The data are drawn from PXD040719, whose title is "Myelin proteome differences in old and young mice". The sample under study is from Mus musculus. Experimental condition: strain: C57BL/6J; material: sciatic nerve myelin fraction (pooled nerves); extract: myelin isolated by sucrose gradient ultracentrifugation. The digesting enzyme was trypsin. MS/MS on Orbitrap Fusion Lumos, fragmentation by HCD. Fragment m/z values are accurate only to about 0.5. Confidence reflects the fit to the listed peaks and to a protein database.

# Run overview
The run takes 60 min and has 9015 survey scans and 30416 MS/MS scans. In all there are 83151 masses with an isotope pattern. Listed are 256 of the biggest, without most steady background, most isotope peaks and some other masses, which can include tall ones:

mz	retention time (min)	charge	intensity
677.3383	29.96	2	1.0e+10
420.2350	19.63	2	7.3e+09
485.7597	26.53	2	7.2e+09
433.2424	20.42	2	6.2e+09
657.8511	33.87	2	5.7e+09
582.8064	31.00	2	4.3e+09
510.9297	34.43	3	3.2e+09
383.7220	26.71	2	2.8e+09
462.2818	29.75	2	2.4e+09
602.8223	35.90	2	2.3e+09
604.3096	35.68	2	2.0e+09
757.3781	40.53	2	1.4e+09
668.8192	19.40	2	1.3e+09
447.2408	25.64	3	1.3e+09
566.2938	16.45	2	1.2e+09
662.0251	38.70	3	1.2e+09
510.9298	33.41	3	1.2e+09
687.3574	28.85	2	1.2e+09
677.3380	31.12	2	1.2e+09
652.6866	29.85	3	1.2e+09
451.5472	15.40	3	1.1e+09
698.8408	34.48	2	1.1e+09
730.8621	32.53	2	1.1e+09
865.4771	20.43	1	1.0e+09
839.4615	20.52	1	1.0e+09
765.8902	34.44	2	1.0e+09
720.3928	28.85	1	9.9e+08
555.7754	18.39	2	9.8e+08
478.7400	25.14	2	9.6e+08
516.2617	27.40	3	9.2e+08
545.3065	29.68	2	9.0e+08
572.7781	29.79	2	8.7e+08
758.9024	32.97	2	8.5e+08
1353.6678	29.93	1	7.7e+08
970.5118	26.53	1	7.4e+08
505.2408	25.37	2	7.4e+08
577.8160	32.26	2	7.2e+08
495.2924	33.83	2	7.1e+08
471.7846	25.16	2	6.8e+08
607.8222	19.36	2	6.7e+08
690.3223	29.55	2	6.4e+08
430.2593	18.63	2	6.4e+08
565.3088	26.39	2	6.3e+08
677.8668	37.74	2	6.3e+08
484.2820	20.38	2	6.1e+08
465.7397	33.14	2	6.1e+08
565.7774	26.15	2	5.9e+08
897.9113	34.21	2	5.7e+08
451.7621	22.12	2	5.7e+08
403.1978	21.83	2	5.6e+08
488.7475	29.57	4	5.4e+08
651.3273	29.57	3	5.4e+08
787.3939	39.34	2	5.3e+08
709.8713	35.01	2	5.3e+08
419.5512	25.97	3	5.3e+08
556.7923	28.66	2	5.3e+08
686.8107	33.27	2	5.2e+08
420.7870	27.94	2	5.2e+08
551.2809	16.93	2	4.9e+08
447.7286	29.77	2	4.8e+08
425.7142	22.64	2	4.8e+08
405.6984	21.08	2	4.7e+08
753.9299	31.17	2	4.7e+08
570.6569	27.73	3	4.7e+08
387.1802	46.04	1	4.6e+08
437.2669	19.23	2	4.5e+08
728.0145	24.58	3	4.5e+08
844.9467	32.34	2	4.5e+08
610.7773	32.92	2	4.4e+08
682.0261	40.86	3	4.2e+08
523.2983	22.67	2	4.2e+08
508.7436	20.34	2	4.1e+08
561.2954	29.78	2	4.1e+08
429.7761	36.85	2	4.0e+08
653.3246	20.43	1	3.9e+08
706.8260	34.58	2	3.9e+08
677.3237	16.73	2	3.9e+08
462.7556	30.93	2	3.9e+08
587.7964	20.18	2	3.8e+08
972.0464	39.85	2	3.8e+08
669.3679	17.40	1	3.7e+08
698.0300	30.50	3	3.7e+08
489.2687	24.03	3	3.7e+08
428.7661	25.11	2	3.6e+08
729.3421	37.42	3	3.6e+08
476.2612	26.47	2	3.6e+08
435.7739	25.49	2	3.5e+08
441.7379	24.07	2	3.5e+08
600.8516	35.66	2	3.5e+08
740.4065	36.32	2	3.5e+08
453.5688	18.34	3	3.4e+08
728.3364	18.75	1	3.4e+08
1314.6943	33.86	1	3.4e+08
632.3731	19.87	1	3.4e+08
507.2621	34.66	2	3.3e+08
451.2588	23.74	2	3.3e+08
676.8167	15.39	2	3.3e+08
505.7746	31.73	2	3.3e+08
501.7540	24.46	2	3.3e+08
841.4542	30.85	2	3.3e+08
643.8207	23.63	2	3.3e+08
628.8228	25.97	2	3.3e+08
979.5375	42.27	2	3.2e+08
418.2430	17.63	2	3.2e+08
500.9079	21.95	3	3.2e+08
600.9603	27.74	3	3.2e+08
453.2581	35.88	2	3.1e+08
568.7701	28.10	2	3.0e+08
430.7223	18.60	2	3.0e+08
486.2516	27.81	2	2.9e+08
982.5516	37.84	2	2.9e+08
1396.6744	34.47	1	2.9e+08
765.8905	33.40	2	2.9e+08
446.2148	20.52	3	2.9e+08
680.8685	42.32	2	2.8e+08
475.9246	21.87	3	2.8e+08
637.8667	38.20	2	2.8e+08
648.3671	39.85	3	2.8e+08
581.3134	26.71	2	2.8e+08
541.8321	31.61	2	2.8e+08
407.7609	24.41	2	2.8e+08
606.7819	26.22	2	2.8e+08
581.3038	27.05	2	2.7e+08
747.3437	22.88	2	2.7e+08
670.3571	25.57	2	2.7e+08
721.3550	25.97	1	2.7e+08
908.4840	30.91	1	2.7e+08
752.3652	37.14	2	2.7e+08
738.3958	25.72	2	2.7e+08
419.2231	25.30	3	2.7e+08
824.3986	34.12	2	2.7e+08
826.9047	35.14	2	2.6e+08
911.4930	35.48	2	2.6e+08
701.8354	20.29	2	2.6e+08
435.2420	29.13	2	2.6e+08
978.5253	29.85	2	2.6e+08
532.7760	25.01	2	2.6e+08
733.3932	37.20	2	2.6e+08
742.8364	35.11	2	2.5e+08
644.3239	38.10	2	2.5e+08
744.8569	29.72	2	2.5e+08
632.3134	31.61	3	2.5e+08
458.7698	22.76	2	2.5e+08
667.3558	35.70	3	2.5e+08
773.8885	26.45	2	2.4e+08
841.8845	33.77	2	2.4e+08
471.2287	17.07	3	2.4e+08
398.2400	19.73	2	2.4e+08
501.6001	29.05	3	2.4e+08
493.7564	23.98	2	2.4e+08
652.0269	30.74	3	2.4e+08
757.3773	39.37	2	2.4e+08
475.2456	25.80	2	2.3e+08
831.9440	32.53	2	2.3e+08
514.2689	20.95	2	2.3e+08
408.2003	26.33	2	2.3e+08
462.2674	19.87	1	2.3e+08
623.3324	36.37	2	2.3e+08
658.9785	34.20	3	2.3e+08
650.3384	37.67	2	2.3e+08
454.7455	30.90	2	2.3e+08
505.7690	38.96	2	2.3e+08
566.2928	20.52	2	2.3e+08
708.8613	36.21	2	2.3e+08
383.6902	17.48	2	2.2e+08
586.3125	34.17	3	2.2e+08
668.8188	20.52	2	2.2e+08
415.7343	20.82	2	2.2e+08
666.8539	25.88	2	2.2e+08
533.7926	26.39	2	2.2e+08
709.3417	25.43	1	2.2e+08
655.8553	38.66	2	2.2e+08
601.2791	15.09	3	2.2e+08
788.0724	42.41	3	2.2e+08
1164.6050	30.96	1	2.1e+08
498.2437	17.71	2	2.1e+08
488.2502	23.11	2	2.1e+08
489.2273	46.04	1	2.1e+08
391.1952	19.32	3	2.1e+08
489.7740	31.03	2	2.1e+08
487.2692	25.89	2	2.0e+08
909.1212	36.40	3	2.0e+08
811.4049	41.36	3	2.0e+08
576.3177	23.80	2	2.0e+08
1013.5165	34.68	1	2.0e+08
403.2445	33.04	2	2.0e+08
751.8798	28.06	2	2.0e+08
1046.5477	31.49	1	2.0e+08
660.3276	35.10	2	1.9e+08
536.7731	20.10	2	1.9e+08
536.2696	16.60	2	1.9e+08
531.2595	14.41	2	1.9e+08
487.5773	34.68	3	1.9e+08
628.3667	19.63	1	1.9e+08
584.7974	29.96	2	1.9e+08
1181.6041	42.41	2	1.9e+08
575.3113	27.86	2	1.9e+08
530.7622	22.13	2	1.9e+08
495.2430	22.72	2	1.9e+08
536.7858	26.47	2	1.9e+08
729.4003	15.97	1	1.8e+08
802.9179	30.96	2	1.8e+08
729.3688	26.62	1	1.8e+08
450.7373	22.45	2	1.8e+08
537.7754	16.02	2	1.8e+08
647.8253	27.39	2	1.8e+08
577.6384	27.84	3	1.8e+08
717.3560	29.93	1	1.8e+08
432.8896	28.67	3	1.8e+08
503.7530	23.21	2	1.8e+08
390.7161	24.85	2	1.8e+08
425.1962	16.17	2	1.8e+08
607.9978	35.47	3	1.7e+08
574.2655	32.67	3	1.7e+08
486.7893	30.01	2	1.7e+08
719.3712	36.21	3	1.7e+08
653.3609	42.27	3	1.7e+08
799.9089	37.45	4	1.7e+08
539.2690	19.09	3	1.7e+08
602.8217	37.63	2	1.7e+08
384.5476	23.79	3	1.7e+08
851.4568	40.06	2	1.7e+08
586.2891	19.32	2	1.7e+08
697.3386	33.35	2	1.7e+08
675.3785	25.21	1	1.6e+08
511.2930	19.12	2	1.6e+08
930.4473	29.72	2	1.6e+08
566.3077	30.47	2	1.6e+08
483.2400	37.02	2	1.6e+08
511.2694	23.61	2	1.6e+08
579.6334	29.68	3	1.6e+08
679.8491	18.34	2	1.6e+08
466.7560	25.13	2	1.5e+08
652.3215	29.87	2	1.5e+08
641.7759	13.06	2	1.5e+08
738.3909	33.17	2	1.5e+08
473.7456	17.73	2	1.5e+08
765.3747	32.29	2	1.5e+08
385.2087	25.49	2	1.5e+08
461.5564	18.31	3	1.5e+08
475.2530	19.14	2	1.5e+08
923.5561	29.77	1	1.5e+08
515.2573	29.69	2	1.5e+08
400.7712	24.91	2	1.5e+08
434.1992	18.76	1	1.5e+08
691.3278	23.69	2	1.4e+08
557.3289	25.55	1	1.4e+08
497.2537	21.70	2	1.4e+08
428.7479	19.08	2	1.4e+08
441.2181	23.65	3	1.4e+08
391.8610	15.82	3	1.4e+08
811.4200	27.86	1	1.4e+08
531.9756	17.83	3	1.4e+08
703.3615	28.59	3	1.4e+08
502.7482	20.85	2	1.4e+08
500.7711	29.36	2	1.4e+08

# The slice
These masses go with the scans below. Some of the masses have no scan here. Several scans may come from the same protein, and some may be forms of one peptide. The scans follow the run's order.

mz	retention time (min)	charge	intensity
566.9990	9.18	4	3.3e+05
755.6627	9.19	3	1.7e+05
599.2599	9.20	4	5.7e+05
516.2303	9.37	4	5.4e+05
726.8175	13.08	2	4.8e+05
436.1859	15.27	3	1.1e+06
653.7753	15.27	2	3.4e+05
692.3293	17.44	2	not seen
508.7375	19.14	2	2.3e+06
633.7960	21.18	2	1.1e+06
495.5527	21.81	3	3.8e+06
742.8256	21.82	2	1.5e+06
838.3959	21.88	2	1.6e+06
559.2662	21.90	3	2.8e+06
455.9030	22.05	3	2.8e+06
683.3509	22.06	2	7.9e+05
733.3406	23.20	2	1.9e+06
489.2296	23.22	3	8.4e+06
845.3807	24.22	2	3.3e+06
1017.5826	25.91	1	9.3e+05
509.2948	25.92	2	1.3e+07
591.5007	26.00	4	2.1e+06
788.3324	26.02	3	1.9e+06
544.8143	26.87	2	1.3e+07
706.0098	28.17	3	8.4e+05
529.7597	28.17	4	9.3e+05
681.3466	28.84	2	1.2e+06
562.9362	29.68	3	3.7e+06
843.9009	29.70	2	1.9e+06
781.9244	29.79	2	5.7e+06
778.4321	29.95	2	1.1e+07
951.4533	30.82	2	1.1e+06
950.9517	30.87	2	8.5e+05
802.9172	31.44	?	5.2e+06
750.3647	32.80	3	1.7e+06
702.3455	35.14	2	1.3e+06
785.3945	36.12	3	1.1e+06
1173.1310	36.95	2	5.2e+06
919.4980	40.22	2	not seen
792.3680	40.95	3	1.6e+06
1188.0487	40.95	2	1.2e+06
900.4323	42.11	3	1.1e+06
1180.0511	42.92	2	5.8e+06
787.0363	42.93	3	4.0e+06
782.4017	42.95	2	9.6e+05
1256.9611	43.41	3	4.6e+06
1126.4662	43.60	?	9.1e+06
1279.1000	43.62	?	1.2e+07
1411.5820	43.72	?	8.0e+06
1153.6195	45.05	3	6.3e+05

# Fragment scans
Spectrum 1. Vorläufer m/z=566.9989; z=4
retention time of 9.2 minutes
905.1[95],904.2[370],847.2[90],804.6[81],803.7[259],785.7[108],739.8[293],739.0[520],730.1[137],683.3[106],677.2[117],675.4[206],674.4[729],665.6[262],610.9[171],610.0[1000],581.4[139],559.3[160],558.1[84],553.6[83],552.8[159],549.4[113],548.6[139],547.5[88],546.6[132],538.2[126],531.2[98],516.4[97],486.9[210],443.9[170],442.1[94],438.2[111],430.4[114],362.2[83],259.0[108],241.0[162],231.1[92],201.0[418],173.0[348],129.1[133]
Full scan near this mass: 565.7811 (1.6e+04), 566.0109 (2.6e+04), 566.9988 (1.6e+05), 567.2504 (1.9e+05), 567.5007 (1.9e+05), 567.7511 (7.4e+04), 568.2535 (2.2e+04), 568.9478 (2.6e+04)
Suggested sequence: AEEEGGSEEEGSDRSPQESKK 99%
Protein: Neurofilament medium polypeptide (Nefm, P08553)
Peak annotations: 610.0 = y11^2+; 674.4 = y12^2+; 739.0 = y13^2+; 201.0 = b2; 904.2 = y17^2+; 173.0 = a2; 803.7 = y14^2+ or y7; 552.8 = b11^2+; 581.4 = y10^2+; 129.1 = y1-H2O; 847.2 = y15^2+; 362.2 = y3

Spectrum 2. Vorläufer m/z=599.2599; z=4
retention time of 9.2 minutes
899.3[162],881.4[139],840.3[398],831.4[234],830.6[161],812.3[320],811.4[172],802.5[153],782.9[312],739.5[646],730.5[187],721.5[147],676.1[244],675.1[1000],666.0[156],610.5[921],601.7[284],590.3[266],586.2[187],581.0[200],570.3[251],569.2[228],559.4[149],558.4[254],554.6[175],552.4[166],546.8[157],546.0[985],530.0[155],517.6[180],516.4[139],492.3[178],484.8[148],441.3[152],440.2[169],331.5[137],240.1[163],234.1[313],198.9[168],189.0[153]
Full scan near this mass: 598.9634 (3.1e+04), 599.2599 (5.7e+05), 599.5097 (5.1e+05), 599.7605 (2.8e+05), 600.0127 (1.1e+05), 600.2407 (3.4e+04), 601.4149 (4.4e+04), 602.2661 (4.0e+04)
Suggested sequence: EKAEEEGGSEEEGSDRSPQESK 90%
Protein: Neurofilament medium polypeptide (Nefm, P08553)
Peak annotations: 675.1 = y12^2+ or y6; 546.0 = y10^2+; 610.5 = y11^2+; 739.5 = y13^2+; 840.3 = y16^2+; 812.3 = b8-H2O; 234.1 = y2; 782.9 = y14^2+; 570.3 = y5-H2O or b5-NH3; 831.4 = y7; 569.2 = b5-H2O; 811.4 = y15^2+; 440.2 = b4-H2O; 240.1 = b2-H2O; 899.3 = b9-H2O

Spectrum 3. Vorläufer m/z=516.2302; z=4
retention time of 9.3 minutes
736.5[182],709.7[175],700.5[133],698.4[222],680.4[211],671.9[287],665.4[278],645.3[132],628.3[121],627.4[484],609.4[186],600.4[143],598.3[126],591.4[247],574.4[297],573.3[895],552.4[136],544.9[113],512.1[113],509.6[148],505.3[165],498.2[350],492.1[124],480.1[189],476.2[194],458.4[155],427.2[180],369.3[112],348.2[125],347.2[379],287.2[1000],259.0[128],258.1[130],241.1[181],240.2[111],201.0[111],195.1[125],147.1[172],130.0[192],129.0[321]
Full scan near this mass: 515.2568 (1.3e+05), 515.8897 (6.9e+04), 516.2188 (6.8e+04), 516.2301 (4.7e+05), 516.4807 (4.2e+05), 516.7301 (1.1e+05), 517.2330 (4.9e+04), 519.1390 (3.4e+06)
Suggested sequence: EEKEEAEEKEEEPEAEK 99%
Protein: Neurofilament medium polypeptide (Nefm, P08553)
Peak annotations: 287.2 = y5^2+; 573.3 = y5; 347.2 = y3; 498.2 = b4-H2O; 129.0 = y1-H2O; 574.4 = y5 iso1; 671.9 = b11-H2O^2+; 476.2 = y4; 609.4 = y10^2+; 736.5 = b12-H2O^2+; 241.1 = b2-H2O; 709.7 = y12^2+; 147.1 = y1; 645.3 = b5; 258.1 = y2-H2O; 544.9 = y9^2+

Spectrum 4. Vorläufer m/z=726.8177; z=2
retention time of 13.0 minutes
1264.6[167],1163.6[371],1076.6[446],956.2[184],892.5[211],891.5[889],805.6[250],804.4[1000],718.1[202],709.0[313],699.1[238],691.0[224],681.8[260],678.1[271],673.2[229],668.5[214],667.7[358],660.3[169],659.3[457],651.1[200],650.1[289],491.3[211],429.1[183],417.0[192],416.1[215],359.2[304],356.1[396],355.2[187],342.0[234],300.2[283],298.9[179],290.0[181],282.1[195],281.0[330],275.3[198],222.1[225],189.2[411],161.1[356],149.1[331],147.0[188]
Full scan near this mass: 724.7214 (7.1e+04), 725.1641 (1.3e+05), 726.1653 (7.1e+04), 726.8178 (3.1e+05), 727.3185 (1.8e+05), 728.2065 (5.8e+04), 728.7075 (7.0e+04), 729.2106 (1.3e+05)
Suggested sequence: GMTSGQSPDTSEQK 99%
Protein: AHNAK nucleoprotein 2 (Ahnak2, A0A7N9VR94)
Peak annotations: 804.4 = y7; 891.5 = y8; 1076.6 = y10; 189.2 = b2; 1163.6 = y11; 161.1 = a2; 359.2 = b4-H2O; 416.1 = b5-H2O; 892.5 = y8 iso1; 491.3 = y4; 718.1 = p-H2O^2+; 275.3 = y2; 1264.6 = y12

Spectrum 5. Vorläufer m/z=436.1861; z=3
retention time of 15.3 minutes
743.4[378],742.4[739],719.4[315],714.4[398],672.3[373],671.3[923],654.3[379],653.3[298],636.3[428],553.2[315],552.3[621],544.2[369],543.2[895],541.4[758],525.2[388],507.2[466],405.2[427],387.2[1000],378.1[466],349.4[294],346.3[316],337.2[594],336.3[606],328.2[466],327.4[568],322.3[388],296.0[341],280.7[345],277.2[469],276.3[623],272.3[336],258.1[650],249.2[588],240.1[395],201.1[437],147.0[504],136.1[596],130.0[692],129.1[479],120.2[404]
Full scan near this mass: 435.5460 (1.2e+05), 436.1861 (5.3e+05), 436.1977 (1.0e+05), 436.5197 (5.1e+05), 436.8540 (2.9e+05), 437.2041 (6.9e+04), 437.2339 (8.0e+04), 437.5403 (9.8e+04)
Suggested sequence: EEHEETFEEK 99%
Protein: Neurofilament medium polypeptide (Nefm, P08553)
Peak annotations: 276.3 = y2; 552.3 = y4; 327.4 = y5^2+; 147.0 = y1; 378.1 = b6^2+ or b3-H2O; 405.2 = y3; 120.2 = immonium F; 525.2 = b4 or y8^2+; 654.3 = b5; 653.3 = y5

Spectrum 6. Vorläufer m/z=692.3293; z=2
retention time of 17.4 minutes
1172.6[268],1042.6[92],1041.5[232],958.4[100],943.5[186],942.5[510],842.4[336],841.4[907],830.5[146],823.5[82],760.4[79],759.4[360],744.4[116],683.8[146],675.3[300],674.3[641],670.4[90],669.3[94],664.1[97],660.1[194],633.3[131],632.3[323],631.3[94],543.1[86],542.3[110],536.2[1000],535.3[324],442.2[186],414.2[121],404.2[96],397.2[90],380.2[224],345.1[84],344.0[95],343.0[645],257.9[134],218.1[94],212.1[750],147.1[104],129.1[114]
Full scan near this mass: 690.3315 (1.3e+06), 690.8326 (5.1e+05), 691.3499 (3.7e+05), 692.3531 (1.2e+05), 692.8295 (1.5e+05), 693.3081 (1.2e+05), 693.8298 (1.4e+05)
Suggested sequence: PNMVTPGHACTQK 99%
Protein: Fructose-bisphosphate aldolase A (Aldoa, P05064)
Peak annotations: 841.4 = y8; 212.1 = b2; 343.0 = b3; 942.5 = y9; 842.4 = y8 iso1; 1172.6 = y11; 1041.5 = y10; 943.5 = y9 iso1; 442.2 = b4; 414.2 = a4; 744.4 = y7; 129.1 = y1-H2O; 147.1 = y1; 669.3 = y6-H2O or a7; 1042.6 = y10 iso1

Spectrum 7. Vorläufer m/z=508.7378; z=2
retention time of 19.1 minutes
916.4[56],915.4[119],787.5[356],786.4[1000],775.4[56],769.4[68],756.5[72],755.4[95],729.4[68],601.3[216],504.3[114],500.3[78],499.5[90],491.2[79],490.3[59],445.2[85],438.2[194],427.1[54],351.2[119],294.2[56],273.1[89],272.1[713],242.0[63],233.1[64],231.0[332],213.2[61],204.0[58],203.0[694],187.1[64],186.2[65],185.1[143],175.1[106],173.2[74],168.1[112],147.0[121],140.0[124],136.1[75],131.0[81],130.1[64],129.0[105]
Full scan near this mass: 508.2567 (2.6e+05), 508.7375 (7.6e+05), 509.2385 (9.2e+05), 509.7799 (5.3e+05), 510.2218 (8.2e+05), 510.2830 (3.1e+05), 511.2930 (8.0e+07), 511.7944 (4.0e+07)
Suggested sequence: TEGQYSGFK 99%
Protein: P2X purinoceptor 7 (P2rx7, Q9Z1M0)
Peak annotations: 786.4 = y7; 203.0 = a2; 787.5 = y7 iso1; 231.0 = b2; 601.3 = y5; 438.2 = y4; 147.0 = y1; 915.4 = y8; 351.2 = y3; 129.0 = y1-H2O; 136.1 = immonium Y; 769.4 = y7-NH3; 729.4 = y6; 213.2 = b2-H2O; 294.2 = y2; 916.4 = y8 iso1

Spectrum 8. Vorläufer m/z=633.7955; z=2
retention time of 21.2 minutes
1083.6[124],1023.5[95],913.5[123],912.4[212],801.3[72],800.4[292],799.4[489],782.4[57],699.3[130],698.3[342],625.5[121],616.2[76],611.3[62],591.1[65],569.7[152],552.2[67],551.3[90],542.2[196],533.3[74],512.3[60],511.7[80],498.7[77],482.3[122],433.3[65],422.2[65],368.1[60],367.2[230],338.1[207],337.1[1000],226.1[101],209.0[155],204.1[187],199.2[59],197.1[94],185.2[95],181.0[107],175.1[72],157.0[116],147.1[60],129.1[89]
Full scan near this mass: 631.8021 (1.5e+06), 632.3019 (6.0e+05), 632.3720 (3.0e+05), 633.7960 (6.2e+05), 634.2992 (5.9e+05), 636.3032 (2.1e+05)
Suggested sequence: EPQLTSEDYGK 99%
Protein: Spectrin alpha chain, erythrocytic 1 (Spta1, P08032)
Peak annotations: 337.1 = b3-H2O; 799.4 = y7; 698.3 = y6; 800.4 = y7 iso1; 367.2 = y3; 912.4 = y8; 204.1 = y2; 209.0 = b2-H2O; 699.3 = y6 iso1; 913.5 = y8 iso1; 482.3 = y4; 1023.5 = y9-NH3; 551.3 = b5-H2O; 129.1 = y1-H2O; 611.3 = y5; 368.1 = y3 iso1; 147.1 = y1; 199.2 = a2; 782.4 = y7-NH3

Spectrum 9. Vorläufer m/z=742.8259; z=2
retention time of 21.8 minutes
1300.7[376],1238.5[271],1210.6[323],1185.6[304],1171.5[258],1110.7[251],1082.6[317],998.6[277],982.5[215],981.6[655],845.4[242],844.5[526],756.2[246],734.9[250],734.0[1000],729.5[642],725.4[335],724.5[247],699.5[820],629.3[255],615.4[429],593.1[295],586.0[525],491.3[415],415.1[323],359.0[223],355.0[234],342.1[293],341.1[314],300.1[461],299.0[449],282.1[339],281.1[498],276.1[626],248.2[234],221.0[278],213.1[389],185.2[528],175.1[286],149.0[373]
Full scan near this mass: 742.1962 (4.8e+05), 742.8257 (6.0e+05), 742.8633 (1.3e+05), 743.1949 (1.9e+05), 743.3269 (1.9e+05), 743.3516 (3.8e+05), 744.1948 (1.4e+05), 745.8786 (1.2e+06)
Suggested sequence: SPDCTHDNPLETR 99%
Protein: Sodium/potassium-transporting ATPase subunit alpha-3 (Atp1a3, Q6PIC6)
Peak annotations: 734.0 = p-H2O^2+; 699.5 = y12^2+; 981.6 = y8; 729.5 = y6; 276.1 = y2; 185.2 = b2; 844.5 = y7; 300.1 = b3; 615.4 = y5; 491.3 = y8^2+; 1300.7 = y11; 1082.6 = y9; 1185.6 = y10; 175.1 = y1; 756.2 = b7; 845.4 = y7 iso1; 982.5 = y8 iso1

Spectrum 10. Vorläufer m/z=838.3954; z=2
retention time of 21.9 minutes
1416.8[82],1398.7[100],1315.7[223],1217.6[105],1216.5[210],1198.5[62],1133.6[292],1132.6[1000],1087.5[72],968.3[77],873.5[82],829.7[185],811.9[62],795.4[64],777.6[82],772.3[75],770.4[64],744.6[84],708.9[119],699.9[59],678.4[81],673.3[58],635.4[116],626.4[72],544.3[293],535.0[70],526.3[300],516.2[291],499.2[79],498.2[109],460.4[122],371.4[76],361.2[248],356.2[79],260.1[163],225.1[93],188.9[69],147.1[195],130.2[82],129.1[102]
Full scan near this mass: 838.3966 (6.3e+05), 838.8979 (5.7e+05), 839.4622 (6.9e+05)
Suggested sequence: TSMSHPEESTEVTLK 99%
Protein: AHNAK nucleoprotein 2 (Ahnak2, A0A7N9VR94)
Peak annotations: 1132.6 = y10; 526.3 = b5-H2O; 544.3 = b5; 1133.6 = y10 iso1; 516.2 = a5; 361.2 = y3; 1315.7 = b12; 1216.5 = b11; 147.1 = y1; 829.7 = p-H2O^2+; 260.1 = y2; 460.4 = y4; 708.9 = b13^2+; 635.4 = y11^2+; 1217.6 = b11 iso1; 129.1 = y1-H2O; 1398.7 = b13-H2O; 744.6 = y13^2+; 1416.8 = b13; 777.6 = y7; 968.3 = b9-H2O; 626.4 = y11-H2O^2+; 1087.5 = b10; 188.9 = b2; 770.4 = b7; 1198.5 = b11-H2O; 699.9 = b13-H2O^2+; 673.3 = y6-NH3

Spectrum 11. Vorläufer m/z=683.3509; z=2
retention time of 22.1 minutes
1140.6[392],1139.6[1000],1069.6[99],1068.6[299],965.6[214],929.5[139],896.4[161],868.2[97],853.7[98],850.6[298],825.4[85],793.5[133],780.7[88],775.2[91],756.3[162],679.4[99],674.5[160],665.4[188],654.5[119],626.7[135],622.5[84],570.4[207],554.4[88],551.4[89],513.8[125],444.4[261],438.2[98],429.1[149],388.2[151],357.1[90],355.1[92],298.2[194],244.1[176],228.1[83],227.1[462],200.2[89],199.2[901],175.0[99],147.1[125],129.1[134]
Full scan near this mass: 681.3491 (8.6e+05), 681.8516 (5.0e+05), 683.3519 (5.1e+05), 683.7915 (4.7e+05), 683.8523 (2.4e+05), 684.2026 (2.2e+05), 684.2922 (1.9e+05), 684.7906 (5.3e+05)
Suggested sequence: IIACDGGGGALGHPK 99%
Protein: NADH dehydrogenase [ubiquinone] iron-sulfur protein 6, mitochondrial (Ndufs6, P52503)
Peak annotations: 1139.6 = y13; 199.2 = a2; 227.1 = b2; 1140.6 = y13 iso1; 1068.6 = y12; 850.6 = y10; 965.6 = y11; 570.4 = y13^2+; 298.2 = b3; 244.1 = y2; 674.5 = p-H2O^2+; 626.7 = y14^2+; 129.1 = y1-H2O; 793.5 = y9; 147.1 = y1; 679.4 = y7; 1069.6 = y12 iso1; 438.2 = y4; 551.4 = y5; 622.5 = y6

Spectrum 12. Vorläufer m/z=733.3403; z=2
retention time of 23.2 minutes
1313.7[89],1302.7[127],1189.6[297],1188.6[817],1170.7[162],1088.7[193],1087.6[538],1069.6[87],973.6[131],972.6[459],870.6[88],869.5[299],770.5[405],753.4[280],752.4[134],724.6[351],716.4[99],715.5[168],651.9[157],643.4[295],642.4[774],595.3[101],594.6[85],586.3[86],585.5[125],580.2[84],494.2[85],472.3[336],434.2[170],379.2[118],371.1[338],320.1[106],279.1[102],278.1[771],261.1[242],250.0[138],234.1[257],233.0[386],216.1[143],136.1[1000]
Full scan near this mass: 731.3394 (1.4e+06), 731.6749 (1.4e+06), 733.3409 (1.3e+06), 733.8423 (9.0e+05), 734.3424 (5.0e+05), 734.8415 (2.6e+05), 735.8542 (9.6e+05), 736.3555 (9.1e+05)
Suggested sequence: YNTDCVQGLTHSK 99%
Protein: Sodium/potassium-transporting ATPase subunit alpha-3 (Atp1a3, Q6PIC6)
Peak annotations: 1188.6 = y11; 642.4 = y6; 278.1 = b2; 1087.6 = y10; 972.6 = y9; 770.5 = y7; 724.6 = p-H2O^2+; 371.1 = y3; 472.3 = y4; 869.5 = y8; 1189.6 = y11 iso1; 643.4 = y6 iso1; 753.4 = y7-NH3; 261.1 = b2-NH3; 1088.7 = y10 iso1; 1170.7 = y11-H2O; 651.9 = y12^2+; 216.1 = y2-H2O; 752.4 = y7-H2O; 973.6 = y9 iso1; 1302.7 = y12; 585.5 = y5; 379.2 = b3; 870.6 = y8 iso1; 1069.6 = y10-H2O; 494.2 = b4; 580.2 = b5-NH3

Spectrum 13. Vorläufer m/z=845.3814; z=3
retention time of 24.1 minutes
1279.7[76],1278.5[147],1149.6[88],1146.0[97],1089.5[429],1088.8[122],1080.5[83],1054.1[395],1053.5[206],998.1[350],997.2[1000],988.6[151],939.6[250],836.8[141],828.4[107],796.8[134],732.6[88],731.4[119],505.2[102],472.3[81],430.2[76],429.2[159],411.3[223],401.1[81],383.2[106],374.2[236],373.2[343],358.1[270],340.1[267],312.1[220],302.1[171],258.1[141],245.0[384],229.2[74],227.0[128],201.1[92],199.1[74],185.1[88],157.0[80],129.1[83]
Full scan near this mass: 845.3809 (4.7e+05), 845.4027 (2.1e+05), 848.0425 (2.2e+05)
Suggested sequence: EDIAIN(deam)GEVEGKEEEEQETQEK 90%
Protein: Neurofilament medium polypeptide (Nefm, P08553)
Peak annotations: 997.2 = y17^2+; 245.0 = b2; 358.1 = b3; 340.1 = b3-H2O; 939.6 = y16^2+; 411.3 = b4-H2O; 1053.5 = y18^2+ or b10-H2O; 429.2 = b4; 1278.5 = y10; 258.1 = y2-H2O; 796.8 = y13^2+; 227.0 = b2-H2O; 1088.8 = y19^2+; 505.2 = y4; 1149.6 = y9; 129.1 = y1-H2O; 401.1 = a4; 1279.7 = y10 iso1

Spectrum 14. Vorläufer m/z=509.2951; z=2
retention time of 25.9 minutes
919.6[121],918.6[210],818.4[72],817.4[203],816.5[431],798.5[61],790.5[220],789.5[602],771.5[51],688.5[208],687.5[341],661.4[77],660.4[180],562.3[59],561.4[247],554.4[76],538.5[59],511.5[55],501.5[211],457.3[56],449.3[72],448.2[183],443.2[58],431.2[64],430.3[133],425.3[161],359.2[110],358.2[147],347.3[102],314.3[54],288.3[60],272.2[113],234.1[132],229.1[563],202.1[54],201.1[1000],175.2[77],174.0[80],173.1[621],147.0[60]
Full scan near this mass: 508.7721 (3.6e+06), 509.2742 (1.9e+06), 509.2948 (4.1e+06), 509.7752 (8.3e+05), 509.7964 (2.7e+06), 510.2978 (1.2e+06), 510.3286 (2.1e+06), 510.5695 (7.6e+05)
Suggested sequence: VEEVITISK 99%
Protein: Neurofilament medium polypeptide (Nefm, P08553)
Peak annotations: 201.1 = a2; 789.5 = y7; 229.1 = b2; 561.4 = y5; 790.5 = y7 iso1; 918.6 = y8; 448.2 = y4; 660.4 = y6; 358.2 = b3; 430.3 = y4-H2O; 234.1 = y2; 919.6 = y8 iso1; 272.2 = y5-H2O^2+; 347.3 = y3; 661.4 = y6 iso1; 449.3 = y4 iso1; 147.0 = y1; 562.3 = y5 iso1; 457.3 = b4; 771.5 = y7-H2O

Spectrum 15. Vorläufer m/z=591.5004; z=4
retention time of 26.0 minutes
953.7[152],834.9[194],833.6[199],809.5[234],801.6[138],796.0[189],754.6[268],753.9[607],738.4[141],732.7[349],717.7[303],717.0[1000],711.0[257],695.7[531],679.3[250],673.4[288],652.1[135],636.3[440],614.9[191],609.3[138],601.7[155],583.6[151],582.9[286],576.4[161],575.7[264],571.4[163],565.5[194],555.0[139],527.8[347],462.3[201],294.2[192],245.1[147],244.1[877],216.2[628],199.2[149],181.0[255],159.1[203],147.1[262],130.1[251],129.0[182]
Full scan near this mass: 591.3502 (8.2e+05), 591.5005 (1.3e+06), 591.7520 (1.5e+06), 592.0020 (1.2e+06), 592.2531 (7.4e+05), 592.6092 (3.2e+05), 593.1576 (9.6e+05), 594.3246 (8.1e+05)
Suggested sequence: SQLECHSDQNM(ox)HQAEEWFK 99%
Protein: Neurofilament medium polypeptide (Nefm, P08553)
Peak annotations: 717.0 = y17^3+; 216.2 = b2; 636.3 = y15^3+ or b11-H2O^2+; 732.7 = y11^2+; 147.1 = y1; 130.1 = y1-NH3; 679.3 = y16^3+; 809.5 = y6; 159.1 = immonium W; 462.3 = y3-H2O; 833.6 = y13^2+; 294.2 = y2; 129.0 = y1-H2O; 601.7 = y14^3+; 953.7 = y15^2+; 199.2 = b2-NH3; 738.4 = y5; 609.3 = y4

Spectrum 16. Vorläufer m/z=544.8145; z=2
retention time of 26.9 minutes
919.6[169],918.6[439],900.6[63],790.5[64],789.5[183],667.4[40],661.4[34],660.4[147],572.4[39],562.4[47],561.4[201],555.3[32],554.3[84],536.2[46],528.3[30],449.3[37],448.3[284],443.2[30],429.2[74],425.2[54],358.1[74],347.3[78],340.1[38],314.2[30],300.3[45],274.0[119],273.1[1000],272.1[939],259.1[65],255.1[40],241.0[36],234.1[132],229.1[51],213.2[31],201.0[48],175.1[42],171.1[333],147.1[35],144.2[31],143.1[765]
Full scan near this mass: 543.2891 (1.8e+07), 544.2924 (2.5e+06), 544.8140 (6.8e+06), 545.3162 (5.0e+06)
Compared with scan 14, the neutral mass is about 71.04 Da heavier. Shared peaks include that scan's y1, y2, y3, y4, y5, y6, y7 and y8. Shifted by that mass: scan 14's b2 to 300.3 (b3 here), b3 to 429.2 (b4 here), b4 to 528.3 (b5 here).
Suggested sequence: AVEEVITISK 99%
Protein: Neurofilament medium polypeptide (Nefm, P08553)
Peak annotations: 272.1 = a3; 143.1 = a2; 918.6 = y8; 171.1 = b2; 448.3 = y4; 561.4 = y5; 789.5 = y7; 919.6 = y8 iso1; 660.4 = y6; 234.1 = y2; 347.3 = y3; 429.2 = b4; 790.5 = y7 iso1; 900.6 = y8-H2O; 562.4 = y5 iso1; 300.3 = b3; 449.3 = y4 iso1; 147.1 = y1; 661.4 = y6 iso1; 528.3 = b5

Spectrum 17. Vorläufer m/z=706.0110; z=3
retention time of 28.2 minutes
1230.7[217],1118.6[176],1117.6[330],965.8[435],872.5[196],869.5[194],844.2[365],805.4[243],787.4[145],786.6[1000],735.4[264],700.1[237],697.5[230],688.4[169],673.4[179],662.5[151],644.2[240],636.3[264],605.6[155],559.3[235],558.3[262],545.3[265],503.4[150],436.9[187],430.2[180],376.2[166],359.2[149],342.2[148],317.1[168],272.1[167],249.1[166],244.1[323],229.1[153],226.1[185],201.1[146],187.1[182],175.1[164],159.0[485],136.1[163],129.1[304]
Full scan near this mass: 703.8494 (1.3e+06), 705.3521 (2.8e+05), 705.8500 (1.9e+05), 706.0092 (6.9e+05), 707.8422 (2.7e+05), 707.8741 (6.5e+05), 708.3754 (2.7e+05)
Suggested sequence: SVDKDPMLLSGTHVMEGSGR 99%
Protein: Plasma membrane calcium-transporting ATPase 2 (Atp2b2, Q9R0K7)
Peak annotations: 786.6 = y15^2+; 159.0 = a2; 965.8 = y18^2+; 844.2 = y16^2+; 1117.6 = y11; 545.3 = b5; 735.4 = y7; 636.3 = y6; 644.2 = y18^3+; 700.1 = p-H2O^3+; 1230.7 = y12; 872.5 = y8; 869.5 = b8-NH3; 436.9 = y8^2+; 187.1 = b2; 430.2 = b4; 1118.6 = y11 iso1; 376.2 = y4; 175.1 = y1; 605.6 = y17^3+

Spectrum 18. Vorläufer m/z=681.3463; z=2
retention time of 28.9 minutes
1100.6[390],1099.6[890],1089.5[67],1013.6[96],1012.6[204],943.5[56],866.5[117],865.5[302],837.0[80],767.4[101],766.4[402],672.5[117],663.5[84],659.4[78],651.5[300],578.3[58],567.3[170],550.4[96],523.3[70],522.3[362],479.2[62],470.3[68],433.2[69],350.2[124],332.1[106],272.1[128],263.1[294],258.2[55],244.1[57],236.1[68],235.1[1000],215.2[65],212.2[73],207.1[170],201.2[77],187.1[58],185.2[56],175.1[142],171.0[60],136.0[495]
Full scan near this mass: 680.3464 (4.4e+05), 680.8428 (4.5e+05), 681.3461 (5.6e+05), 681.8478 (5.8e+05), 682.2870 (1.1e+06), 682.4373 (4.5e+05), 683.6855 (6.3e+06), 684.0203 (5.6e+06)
Suggested sequence: YVSFVDEPHIR 99%
Protein: P2X purinoceptor 7 (P2rx7, Q9Z1M0)
Peak annotations: 235.1 = a2; 1099.6 = y9; 766.4 = y6; 1100.6 = y9 iso1; 522.3 = y4; 865.5 = y7; 651.5 = y5; 263.1 = b2; 1012.6 = y8; 175.1 = y1; 350.2 = b3; 672.5 = p-H2O^2+; 866.5 = y7 iso1; 332.1 = b3-H2O; 767.4 = y6 iso1; 1013.6 = y8 iso1; 550.4 = y9^2+; 523.3 = y4 iso1; 433.2 = y7^2+; 479.2 = b4-H2O; 578.3 = b5-H2O

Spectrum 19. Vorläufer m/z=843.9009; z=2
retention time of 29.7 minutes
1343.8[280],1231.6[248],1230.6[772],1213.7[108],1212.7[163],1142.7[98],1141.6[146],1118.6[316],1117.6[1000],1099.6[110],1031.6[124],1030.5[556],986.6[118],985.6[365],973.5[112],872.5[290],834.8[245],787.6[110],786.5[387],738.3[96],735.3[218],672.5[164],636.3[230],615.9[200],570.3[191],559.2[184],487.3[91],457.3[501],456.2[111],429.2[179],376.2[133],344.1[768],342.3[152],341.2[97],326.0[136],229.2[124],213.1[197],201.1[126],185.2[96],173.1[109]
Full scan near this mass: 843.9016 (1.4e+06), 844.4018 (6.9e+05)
Compared with scan 17, this peptide measures about 429.22 Da lighter. Recurring here: scan 17's y4, y6, y7, y8, y11, y12 and y15^2+.
Suggested sequence: DPMLLSGTHVMEGSGR 99%
Protein: Plasma membrane calcium-transporting ATPase 2 (Atp2b2, Q9R0K7) (or a close relative)
Peak annotations: 1117.6 = y11; 1230.6 = y12; 344.1 = b3; 1030.5 = y10; 457.3 = b4; 786.5 = y15^2+; 1118.6 = y11 iso1; 872.5 = y8; 1343.8 = y13; 1231.6 = y12 iso1; 834.8 = p-H2O^2+; 636.3 = y6; 735.3 = y7; 615.9 = y12^2+; 213.1 = b2; 570.3 = b5; 559.2 = y11^2+; 429.2 = a4; 672.5 = y13^2+; 1212.7 = y12-H2O; 326.0 = b3-H2O; 376.2 = y4; 1031.6 = y10 iso1; 973.5 = y9; 1099.6 = y11-H2O; 1213.7 = y12-H2O iso1; 185.2 = a2; 487.3 = y5-H2O or y9^2+

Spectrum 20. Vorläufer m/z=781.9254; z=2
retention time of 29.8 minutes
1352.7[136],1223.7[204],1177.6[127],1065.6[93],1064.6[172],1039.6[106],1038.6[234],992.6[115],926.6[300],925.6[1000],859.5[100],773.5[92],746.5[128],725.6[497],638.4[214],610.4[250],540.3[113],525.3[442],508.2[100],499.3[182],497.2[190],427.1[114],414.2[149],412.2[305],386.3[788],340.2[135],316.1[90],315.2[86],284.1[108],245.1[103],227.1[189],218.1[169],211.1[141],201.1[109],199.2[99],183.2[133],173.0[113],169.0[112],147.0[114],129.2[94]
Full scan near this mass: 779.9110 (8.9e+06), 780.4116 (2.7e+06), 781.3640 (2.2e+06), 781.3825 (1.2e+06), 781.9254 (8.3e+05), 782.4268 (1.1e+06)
Suggested sequence: LPEGQLPEAELPAAK 99%
Protein: AHNAK nucleoprotein 2 (Ahnak2, A0A7N9VR94)
Peak annotations: 925.6 = y9; 386.3 = y4; 725.6 = y14^2+; 525.3 = b5; 926.6 = y9 iso1; 610.4 = a6 or y6-H2O; 1038.6 = y10; 638.4 = b6; 1223.7 = y12; 497.2 = a5; 499.3 = y5; 1064.6 = b10; 218.1 = y2; 211.1 = b2; 1352.7 = y13; 340.2 = b3; 183.2 = a2; 1177.6 = b11; 147.0 = y1; 201.1 = y2-NH3; 1039.6 = y10 iso1; 508.2 = b5-NH3; 129.2 = y1-H2O; 1065.6 = b10 iso1

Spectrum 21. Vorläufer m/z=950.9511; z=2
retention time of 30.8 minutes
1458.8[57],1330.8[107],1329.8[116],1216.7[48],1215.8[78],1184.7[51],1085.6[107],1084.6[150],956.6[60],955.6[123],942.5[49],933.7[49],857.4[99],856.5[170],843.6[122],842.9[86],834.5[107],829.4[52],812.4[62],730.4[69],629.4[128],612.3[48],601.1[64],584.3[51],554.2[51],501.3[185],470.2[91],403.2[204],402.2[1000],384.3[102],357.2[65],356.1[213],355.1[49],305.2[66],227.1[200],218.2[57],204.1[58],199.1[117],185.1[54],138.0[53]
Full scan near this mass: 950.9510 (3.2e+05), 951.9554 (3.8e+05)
Suggested sequence: DTPEENMEVNIQVPSAK 99%
Protein: AHNAK nucleoprotein 2 (Ahnak2, A0A7N9VR94)
Peak annotations: 402.2 = y4; 403.2 = y4 iso1; 501.3 = y5; 856.5 = y8; 1084.6 = y10; 629.4 = y6; 955.6 = y9; 199.1 = b2-H2O; 1329.8 = y12; 1330.8 = y12 iso1; 1085.6 = y10 iso1; 384.3 = y4-H2O; 857.4 = y8 iso1; 842.9 = y15^2+; 1215.8 = y11; 305.2 = y3; 956.6 = y9 iso1; 218.2 = y2; 1458.8 = y13; 554.2 = b5-H2O; 1216.7 = y11 iso1; 612.3 = y6-NH3

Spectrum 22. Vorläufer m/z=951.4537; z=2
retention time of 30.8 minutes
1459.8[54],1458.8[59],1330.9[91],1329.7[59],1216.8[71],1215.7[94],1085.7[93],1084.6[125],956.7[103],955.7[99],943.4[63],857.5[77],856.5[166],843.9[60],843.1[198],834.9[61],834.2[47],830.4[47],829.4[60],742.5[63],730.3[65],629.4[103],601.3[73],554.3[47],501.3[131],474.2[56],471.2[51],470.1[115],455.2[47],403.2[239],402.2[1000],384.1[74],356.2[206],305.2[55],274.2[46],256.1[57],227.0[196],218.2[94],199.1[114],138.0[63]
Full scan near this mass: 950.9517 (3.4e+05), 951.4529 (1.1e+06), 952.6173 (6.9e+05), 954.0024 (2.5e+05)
Suggested sequence: DTPEENMEVNIQVPSAK as its M+1 isotope 99%
Protein: AHNAK nucleoprotein 2 (Ahnak2, A0A7N9VR94)
Peak annotations: 402.2 = y4; 403.2 = y4 iso1; 843.1 = y15^2+; 856.5 = y8; 501.3 = y5; 1084.6 = y10; 199.1 = b2-H2O; 629.4 = y6; 955.7 = y9; 1215.7 = y11; 218.2 = y2; 1085.7 = y10 iso1; 857.5 = y8 iso1; 384.1 = y4-H2O; 1216.8 = y11 iso1; 742.5 = y7; 1458.8 = y13; 1329.7 = y12; 305.2 = y3; 1459.8 = y13 iso1; 554.3 = b5-H2O

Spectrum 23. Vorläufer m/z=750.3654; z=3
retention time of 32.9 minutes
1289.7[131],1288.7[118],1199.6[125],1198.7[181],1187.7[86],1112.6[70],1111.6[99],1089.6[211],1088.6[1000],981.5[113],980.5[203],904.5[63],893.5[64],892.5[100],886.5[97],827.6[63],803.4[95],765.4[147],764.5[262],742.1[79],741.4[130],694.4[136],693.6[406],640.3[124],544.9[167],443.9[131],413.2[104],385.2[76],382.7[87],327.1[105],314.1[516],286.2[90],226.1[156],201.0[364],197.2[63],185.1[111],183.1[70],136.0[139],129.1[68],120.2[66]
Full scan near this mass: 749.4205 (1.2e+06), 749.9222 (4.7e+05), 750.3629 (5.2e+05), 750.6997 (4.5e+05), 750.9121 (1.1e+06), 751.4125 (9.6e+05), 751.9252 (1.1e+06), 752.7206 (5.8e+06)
Suggested sequence: PQTALEYTFSMSEPQTYKK 99%
Protein: Sodium/potassium-transporting ATPase subunit beta-3 (Atp1b3, P97370)
Peak annotations: 764.5 = y6; 980.5 = y8; 1198.7 = y10; 226.1 = b2; 765.4 = y6 iso1; 136.0 = immonium Y; 1199.6 = y10 iso1; 640.3 = b6; 981.5 = y8 iso1; 327.1 = b3; 1111.6 = y9; 886.5 = b8-H2O; 803.4 = b7; 382.7 = y6^2+; 1112.6 = y9 iso1; 129.1 = y1-H2O; 120.2 = immonium F; 893.5 = y7; 904.5 = b8

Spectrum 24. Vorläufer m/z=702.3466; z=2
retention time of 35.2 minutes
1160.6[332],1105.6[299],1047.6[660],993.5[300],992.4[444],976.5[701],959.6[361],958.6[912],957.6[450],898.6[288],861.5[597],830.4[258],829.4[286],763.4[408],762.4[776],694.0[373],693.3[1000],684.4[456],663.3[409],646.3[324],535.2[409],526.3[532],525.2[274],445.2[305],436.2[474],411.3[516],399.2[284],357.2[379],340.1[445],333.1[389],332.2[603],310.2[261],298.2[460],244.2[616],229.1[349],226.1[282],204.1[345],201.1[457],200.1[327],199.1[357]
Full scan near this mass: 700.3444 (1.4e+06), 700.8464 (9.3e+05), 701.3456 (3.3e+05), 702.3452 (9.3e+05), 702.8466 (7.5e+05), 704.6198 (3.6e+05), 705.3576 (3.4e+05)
Suggested sequence: QDLADVVQVCEGK 99%
Protein: Cytoplasmic dynein 1 heavy chain 1 (Dync1h1, Q9JHU4)
Peak annotations: 693.3 = p-H2O^2+; 762.4 = y7; 976.5 = y9; 1047.6 = y10; 244.2 = b2; 332.2 = y6^2+; 861.5 = y8; 526.3 = b5-NH3; 436.2 = y4; 340.1 = b3-NH3; 535.2 = y5; 663.3 = y6; 763.4 = y7 iso1; 357.2 = b3; 204.1 = y2; 1160.6 = y11; 226.1 = b2-H2O; 525.2 = b5-H2O

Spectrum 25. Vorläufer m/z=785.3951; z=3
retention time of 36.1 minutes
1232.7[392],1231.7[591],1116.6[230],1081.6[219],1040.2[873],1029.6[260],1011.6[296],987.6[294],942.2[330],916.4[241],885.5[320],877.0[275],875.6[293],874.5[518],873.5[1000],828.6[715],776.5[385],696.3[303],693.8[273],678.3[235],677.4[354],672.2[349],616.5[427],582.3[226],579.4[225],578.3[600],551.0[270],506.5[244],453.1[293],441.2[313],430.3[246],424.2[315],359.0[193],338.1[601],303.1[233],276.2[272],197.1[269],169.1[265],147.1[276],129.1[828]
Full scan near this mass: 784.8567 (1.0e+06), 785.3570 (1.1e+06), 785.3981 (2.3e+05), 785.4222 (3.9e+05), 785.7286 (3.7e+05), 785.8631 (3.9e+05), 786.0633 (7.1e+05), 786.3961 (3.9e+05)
Suggested sequence: KFPVLNPATEEVICHVEEGDK 90%
Protein: Aldehyde dehydrogenase 1A1 (Aldh1a1, P24549) (or a close relative)
Peak annotations: 1040.2 = y19^2+; 129.1 = y1-H2O; 828.6 = y15^2+; 942.2 = y17^2+; 885.5 = y16^2+; 1011.6 = y9-H2O; 147.1 = y1; 693.8 = y12^2+ or y19^3+; 276.2 = b2; 1029.6 = y9; 430.3 = y4-H2O; 916.4 = y8

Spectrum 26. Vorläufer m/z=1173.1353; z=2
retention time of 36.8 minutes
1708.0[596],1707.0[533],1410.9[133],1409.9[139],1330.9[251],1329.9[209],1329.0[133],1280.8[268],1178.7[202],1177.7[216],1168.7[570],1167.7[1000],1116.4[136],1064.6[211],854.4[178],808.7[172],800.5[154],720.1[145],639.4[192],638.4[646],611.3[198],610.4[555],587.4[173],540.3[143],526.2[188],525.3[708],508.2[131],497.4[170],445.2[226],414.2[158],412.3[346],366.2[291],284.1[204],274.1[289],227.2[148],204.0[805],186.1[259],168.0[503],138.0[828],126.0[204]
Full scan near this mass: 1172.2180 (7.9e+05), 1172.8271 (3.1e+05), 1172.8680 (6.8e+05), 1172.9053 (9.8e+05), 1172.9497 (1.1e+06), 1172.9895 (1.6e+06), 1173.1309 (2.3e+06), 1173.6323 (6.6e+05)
Suggested sequence: LPEGQLPEAELPAAKAAAAAGAGLK as its M+1 isotope 25%; LPEGQ(deam)LPEAELPAAKAAAAAGAGLK 5%
A deamidated peptide is hard to tell from a heavier isotope of the unmodified one.
Protein: AHNAK nucleoprotein 2 (Ahnak2, A0A7N9VR94), if the peptide is right
Peak annotations, taking the likeliest candidate: 1167.7 = y14; 525.3 = b5; 638.4 = b6; 1708.0 = y19 iso1; 1168.7 = y14 iso1; 610.4 = a6; 1707.0 = y19; 1280.8 = y15; 445.2 = y5; 1177.7 = b11; 1064.6 = b10; 1178.7 = b11 iso1; 639.4 = b6 iso1; 526.2 = b5 iso1; 854.4 = y19^2+; 587.4 = y7; 808.7 = b16^2+; 497.4 = a5; 800.5 = y10; 1409.9 = y16; 1116.4 = y24^2+; 1410.9 = y16 iso1; 508.2 = b5-NH3

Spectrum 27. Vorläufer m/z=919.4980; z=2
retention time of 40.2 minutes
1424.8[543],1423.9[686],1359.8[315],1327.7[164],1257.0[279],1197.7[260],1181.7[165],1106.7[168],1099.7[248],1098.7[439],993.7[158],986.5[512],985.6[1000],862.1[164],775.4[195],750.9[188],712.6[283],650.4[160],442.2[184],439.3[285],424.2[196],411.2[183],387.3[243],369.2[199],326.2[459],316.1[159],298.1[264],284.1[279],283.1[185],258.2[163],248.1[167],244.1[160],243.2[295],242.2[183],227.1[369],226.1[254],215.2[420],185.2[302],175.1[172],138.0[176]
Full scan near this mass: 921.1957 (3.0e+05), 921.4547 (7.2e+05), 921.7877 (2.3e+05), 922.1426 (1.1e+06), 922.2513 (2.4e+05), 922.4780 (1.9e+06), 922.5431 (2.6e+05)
Suggested sequence: VN(deam)SLPEVLPILNSNEAK 85%
Protein: Integrin alpha-6 (Itga6, Q61739)
Peak annotations: 985.6 = y9; 1423.9 = y13; 1424.8 = y13 iso1; 986.5 = y9 iso1; 1098.7 = y10; 215.2 = b2; 1359.8 = b13-H2O; 712.6 = y13^2+; 284.1 = b3-H2O; 1197.7 = y11; 1099.7 = y10 iso1; 387.3 = a4; 775.4 = y7

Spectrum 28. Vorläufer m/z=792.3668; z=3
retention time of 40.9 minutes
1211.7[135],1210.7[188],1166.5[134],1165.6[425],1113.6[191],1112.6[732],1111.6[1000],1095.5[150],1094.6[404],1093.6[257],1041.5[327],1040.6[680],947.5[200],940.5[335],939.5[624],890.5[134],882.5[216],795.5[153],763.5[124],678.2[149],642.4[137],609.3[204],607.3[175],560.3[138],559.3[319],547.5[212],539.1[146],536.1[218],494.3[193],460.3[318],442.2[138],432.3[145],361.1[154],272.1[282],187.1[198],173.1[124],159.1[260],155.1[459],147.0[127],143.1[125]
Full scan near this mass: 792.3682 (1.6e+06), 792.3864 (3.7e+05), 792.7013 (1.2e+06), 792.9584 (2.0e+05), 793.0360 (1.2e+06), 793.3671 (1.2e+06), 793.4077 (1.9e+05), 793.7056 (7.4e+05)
Suggested sequence: VSCLGVTDDGM(ox)AVATGSWDSFLK 99%
Protein: Guanine nucleotide-binding protein G(I)/G(S)/G(T) subunit beta-2 (Gnb2, P62880) (or a close relative)
Peak annotations: 1111.6 = y10; 1112.6 = y10 iso1; 1040.6 = y9; 939.5 = y8; 1165.6 = b12; 1094.6 = b11 or y10-NH3; 940.5 = y8 iso1; 1041.5 = y9 iso1; 559.3 = b6; 460.3 = b5; 272.1 = b3-H2O; 159.1 = immonium W; 1093.6 = y10-H2O; 882.5 = y7; 609.3 = y5; 947.5 = b10; 187.1 = b2; 494.3 = y4; 1210.7 = y11; 795.5 = y6; 539.1 = b11-H2O^2+; 432.3 = a5; 560.3 = b6 iso1; 442.2 = b5-H2O; 642.4 = b7-H2O; 1211.7 = y11 iso1; 890.5 = b9; 1166.5 = b12 iso1

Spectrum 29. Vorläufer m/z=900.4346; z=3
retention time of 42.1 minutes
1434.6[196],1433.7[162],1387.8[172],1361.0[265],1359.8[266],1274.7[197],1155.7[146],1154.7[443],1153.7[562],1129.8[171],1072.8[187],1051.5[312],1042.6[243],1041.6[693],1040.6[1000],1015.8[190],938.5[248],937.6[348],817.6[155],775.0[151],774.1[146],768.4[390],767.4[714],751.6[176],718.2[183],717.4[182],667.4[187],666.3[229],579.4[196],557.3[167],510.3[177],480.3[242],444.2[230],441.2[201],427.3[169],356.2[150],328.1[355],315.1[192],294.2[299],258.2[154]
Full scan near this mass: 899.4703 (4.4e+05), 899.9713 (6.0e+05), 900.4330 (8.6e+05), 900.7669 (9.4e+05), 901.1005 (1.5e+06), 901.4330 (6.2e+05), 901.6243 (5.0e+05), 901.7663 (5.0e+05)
Suggested sequence: ADQELLM(ox)YSHDNIICGITSVAFSR 99%
Protein: Guanine nucleotide-binding protein G(I)/G(S)/G(T) subunit beta-2 (Gnb2, P62880)
Peak annotations: 1040.6 = y10; 767.4 = y7; 1041.6 = y10 iso1; 1153.7 = y11; 1154.7 = y11 iso1; 768.4 = y7 iso1; 937.6 = y9; 938.5 = y9 iso1; 480.3 = y4; 444.2 = b4; 666.3 = y6; 579.4 = y5; 315.1 = b3; 1015.8 = y18^2+; 717.4 = b12^2+; 427.3 = b4-NH3; 557.3 = b5; 1433.7 = b12; 774.1 = b13^2+

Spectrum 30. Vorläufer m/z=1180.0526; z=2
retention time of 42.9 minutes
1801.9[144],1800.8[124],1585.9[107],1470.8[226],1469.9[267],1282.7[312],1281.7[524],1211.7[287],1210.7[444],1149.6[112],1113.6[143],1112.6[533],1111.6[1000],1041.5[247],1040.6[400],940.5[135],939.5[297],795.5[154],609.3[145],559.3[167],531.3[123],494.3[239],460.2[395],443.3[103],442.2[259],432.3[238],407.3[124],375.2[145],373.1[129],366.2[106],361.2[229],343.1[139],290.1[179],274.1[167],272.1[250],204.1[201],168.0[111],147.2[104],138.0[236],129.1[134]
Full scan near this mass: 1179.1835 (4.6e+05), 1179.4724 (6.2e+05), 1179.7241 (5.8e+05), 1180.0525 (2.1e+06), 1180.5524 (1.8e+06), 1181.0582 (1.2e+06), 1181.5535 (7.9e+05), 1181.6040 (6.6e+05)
Relative to scan 28, the neutral mass is about 15.99 Da lighter. Recurring here: scan 28's b6, y4, y5, y6, y8, y9, y10 and y11. Moved by the same mass: scan 28's b12 to 1149.6.
Suggested sequence: VSCLGVTDDGMAVATGSWDSFLK 99%
Protein: Guanine nucleotide-binding protein G(I)/G(S)/G(T) subunit beta-2 (Gnb2, P62880) (or a close relative)
Peak annotations: 1111.6 = y10; 1112.6 = y10 iso1; 1281.7 = y12; 1210.7 = y11; 1040.6 = y9; 460.2 = b5; 1282.7 = y12 iso1; 939.5 = y8; 1211.7 = y11 iso1; 1469.9 = y14; 442.2 = b5-H2O; 272.1 = b3-H2O; 1041.5 = y9 iso1; 494.3 = y4; 432.3 = a5; 1470.8 = y14 iso1; 290.1 = b3; 559.3 = b6; 795.5 = y6; 375.2 = a4; 609.3 = y5; 1801.9 = y17 iso1; 940.5 = y8 iso1; 129.1 = y1-H2O; 407.3 = y3; 1800.8 = y17; 531.3 = a6; 1149.6 = b12; 147.2 = y1; 443.3 = b5-H2O iso1

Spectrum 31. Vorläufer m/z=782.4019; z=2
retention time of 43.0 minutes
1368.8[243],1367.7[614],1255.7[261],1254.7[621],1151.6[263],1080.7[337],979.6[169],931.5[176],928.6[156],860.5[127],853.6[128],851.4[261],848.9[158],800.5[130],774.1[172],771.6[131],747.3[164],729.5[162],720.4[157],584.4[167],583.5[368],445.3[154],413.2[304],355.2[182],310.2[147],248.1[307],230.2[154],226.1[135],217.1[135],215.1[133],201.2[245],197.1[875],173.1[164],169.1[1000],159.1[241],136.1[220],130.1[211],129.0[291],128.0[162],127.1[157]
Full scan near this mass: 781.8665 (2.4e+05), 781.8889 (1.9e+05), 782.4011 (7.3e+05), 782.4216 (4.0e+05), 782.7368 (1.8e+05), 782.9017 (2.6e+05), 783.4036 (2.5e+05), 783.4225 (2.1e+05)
Suggested sequence: PVICATQMLESMIK 99%
Protein: Pyruvate kinase PKM (Pkm, P52480)
Peak annotations: 169.1 = a2; 197.1 = b2; 1254.7 = y11; 1367.7 = y12; 1080.7 = y9; 413.2 = b4; 129.0 = y1-H2O; 1151.6 = y10; 1255.7 = y11 iso1; 851.4 = y7; 1368.8 = y12 iso1; 979.6 = y8; 720.4 = y6; 310.2 = b3

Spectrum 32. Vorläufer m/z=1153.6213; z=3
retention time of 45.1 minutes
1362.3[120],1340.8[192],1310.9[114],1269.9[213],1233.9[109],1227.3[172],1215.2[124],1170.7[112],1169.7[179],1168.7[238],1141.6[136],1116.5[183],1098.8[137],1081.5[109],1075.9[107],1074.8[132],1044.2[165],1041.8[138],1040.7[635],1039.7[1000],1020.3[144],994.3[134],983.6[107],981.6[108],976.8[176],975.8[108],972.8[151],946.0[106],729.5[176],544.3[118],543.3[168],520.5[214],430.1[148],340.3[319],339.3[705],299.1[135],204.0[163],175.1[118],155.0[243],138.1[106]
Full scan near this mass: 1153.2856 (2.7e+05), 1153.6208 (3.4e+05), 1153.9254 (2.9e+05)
Suggested sequence: AVQMLWVNLIMDTFASLALATEPPTETLLLR as its M+1 isotope 85%
Protein: Plasma membrane calcium-transporting ATPase 2 (Atp2b2, Q9R0K7)
Peak annotations: 1039.7 = y9; 1040.7 = y9 iso1; 1168.7 = y10 or b10; 520.5 = y9^2+; 1269.9 = y11; 1340.8 = y12; 729.5 = b6; 543.3 = b5; 430.1 = b4; 299.1 = b3; 994.3 = b18-H2O^2+; 175.1 = y1

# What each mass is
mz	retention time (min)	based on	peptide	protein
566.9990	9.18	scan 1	AEEEGGSEEEGSDRSPQESKK	Nefm
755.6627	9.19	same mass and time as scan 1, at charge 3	AEEEGGSEEEGSDRSPQESKK	Nefm
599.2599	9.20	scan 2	EKAEEEGGSEEEGSDRSPQESK	Nefm
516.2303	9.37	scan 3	EEKEEAEEKEEEPEAEK	Nefm
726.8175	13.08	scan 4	GMTSGQSPDTSEQK	Ahnak2
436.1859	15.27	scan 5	EEHEETFEEK	Nefm
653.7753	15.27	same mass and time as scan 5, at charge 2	EEHEETFEEK	Nefm
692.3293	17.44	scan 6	PNMVTPGHACTQK	Aldoa
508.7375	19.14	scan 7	TEGQYSGFK	P2rx7
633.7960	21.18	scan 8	EPQLTSEDYGK	Spta1
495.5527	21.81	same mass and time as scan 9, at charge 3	SPDCTHDNPLETR	Atp1a3
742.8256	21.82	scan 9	SPDCTHDNPLETR	Atp1a3
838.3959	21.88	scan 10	TSMSHPEESTEVTLK	Ahnak2
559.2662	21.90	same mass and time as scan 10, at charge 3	TSMSHPEESTEVTLK	Ahnak2
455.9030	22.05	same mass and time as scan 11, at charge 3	IIACDGGGGALGHPK	Ndufs6
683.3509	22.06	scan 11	IIACDGGGGALGHPK	Ndufs6
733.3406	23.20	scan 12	YNTDCVQGLTHSK	Atp1a3
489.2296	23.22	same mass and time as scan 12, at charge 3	YNTDCVQGLTHSK	Atp1a3
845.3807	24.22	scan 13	EDIAIN(deam)GEVEGKEEEEQETQEK	Nefm
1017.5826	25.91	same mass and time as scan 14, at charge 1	VEEVITISK	Nefm
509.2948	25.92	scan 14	VEEVITISK	Nefm
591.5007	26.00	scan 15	SQLECHSDQNM(ox)HQAEEWFK	Nefm
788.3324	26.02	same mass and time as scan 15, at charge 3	SQLECHSDQNM(ox)HQAEEWFK	Nefm
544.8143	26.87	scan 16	AVEEVITISK	Nefm
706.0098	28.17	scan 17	SVDKDPMLLSGTHVMEGSGR	Atp2b2
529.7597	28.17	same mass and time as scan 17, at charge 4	SVDKDPMLLSGTHVMEGSGR	Atp2b2
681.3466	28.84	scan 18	YVSFVDEPHIR	P2rx7
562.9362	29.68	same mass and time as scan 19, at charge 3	DPMLLSGTHVMEGSGR	Atp2b2 (or a close relative)
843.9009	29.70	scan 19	DPMLLSGTHVMEGSGR	Atp2b2 (or a close relative)
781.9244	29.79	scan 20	LPEGQLPEAELPAAK	Ahnak2
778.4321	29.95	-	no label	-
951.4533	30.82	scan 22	DTPEENMEVNIQVPSAK as its M+1 isotope	Ahnak2
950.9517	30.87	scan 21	DTPEENMEVNIQVPSAK	Ahnak2
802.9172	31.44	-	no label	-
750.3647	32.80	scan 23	PQTALEYTFSMSEPQTYKK	Atp1b3
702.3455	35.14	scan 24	QDLADVVQVCEGK	Dync1h1
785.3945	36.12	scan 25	KFPVLNPATEEVICHVEEGDK	Aldh1a1 (or a close relative)
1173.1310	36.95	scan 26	LPEGQLPEAELPAAKAAAAAGAGLK as its M+1 isotope (only a guess)	Ahnak2, if the peptide is right
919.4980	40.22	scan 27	VN(deam)SLPEVLPILNSNEAK	Itga6
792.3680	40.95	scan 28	VSCLGVTDDGM(ox)AVATGSWDSFLK	Gnb2 (or a close relative)
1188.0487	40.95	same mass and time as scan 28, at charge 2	VSCLGVTDDGM(ox)AVATGSWDSFLK	Gnb2 (or a close relative)
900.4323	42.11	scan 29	ADQELLM(ox)YSHDNIICGITSVAFSR	Gnb2
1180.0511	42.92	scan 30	VSCLGVTDDGMAVATGSWDSFLK	Gnb2 (or a close relative)
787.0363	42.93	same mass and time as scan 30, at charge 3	VSCLGVTDDGMAVATGSWDSFLK	Gnb2 (or a close relative)
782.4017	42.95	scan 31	PVICATQMLESMIK	Pkm
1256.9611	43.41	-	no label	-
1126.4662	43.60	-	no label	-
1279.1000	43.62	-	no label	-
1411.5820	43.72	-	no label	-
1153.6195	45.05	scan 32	AVQMLWVNLIMDTFASLALATEPPTETLLLR as its M+1 isotope	Atp2b2

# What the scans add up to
- Scans 1, 2, 3, 5, 13, 14, 15 and 16: 8 peptides of Neurofilament medium polypeptide (Nefm, P08553). These scans cover residues 273-291, 485-501, 675-684, 707-751 and 816-825 of its 848 residues.
- Scans 4, 10, 20, 21 and 22: 4 peptides of AHNAK nucleoprotein 2 (Ahnak2, A0A7N9VR94). These scans cover residues 98-112, 320-333, 459-475 and 1600-1614 of its 3501 residues. Scan 26 may belong here too.
- Scans 7 and 18: 2 peptides of P2X purinoceptor 7 (P2rx7, Q9Z1M0). These scans cover residues 400-410 and 584-592 of its 595 residues.
- Scans 9 and 12: 2 peptides of Sodium/potassium-transporting ATPase subunit alpha-3 (Atp1a3, Q6PIC6). These scans cover residues 45-57 and 218-230 of its 1013 residues.
- Scans 17, 19 and 32: 3 peptides of Plasma membrane calcium-transporting ATPase 2 (Atp2b2, Q9R0K7). These scans cover residues 251-270 and 862-892 of its 1198 residues. 1 of the peptides could also come from a close relative.
- Scans 28, 29 and 30: 2 peptides of Guanine nucleotide-binding protein G(I)/G(S)/G(T) subunit beta-2 (Gnb2, P62880). These scans cover residues 257-280 and 315-337 of its 340 residues. 1 of the peptides could also come from a close relative.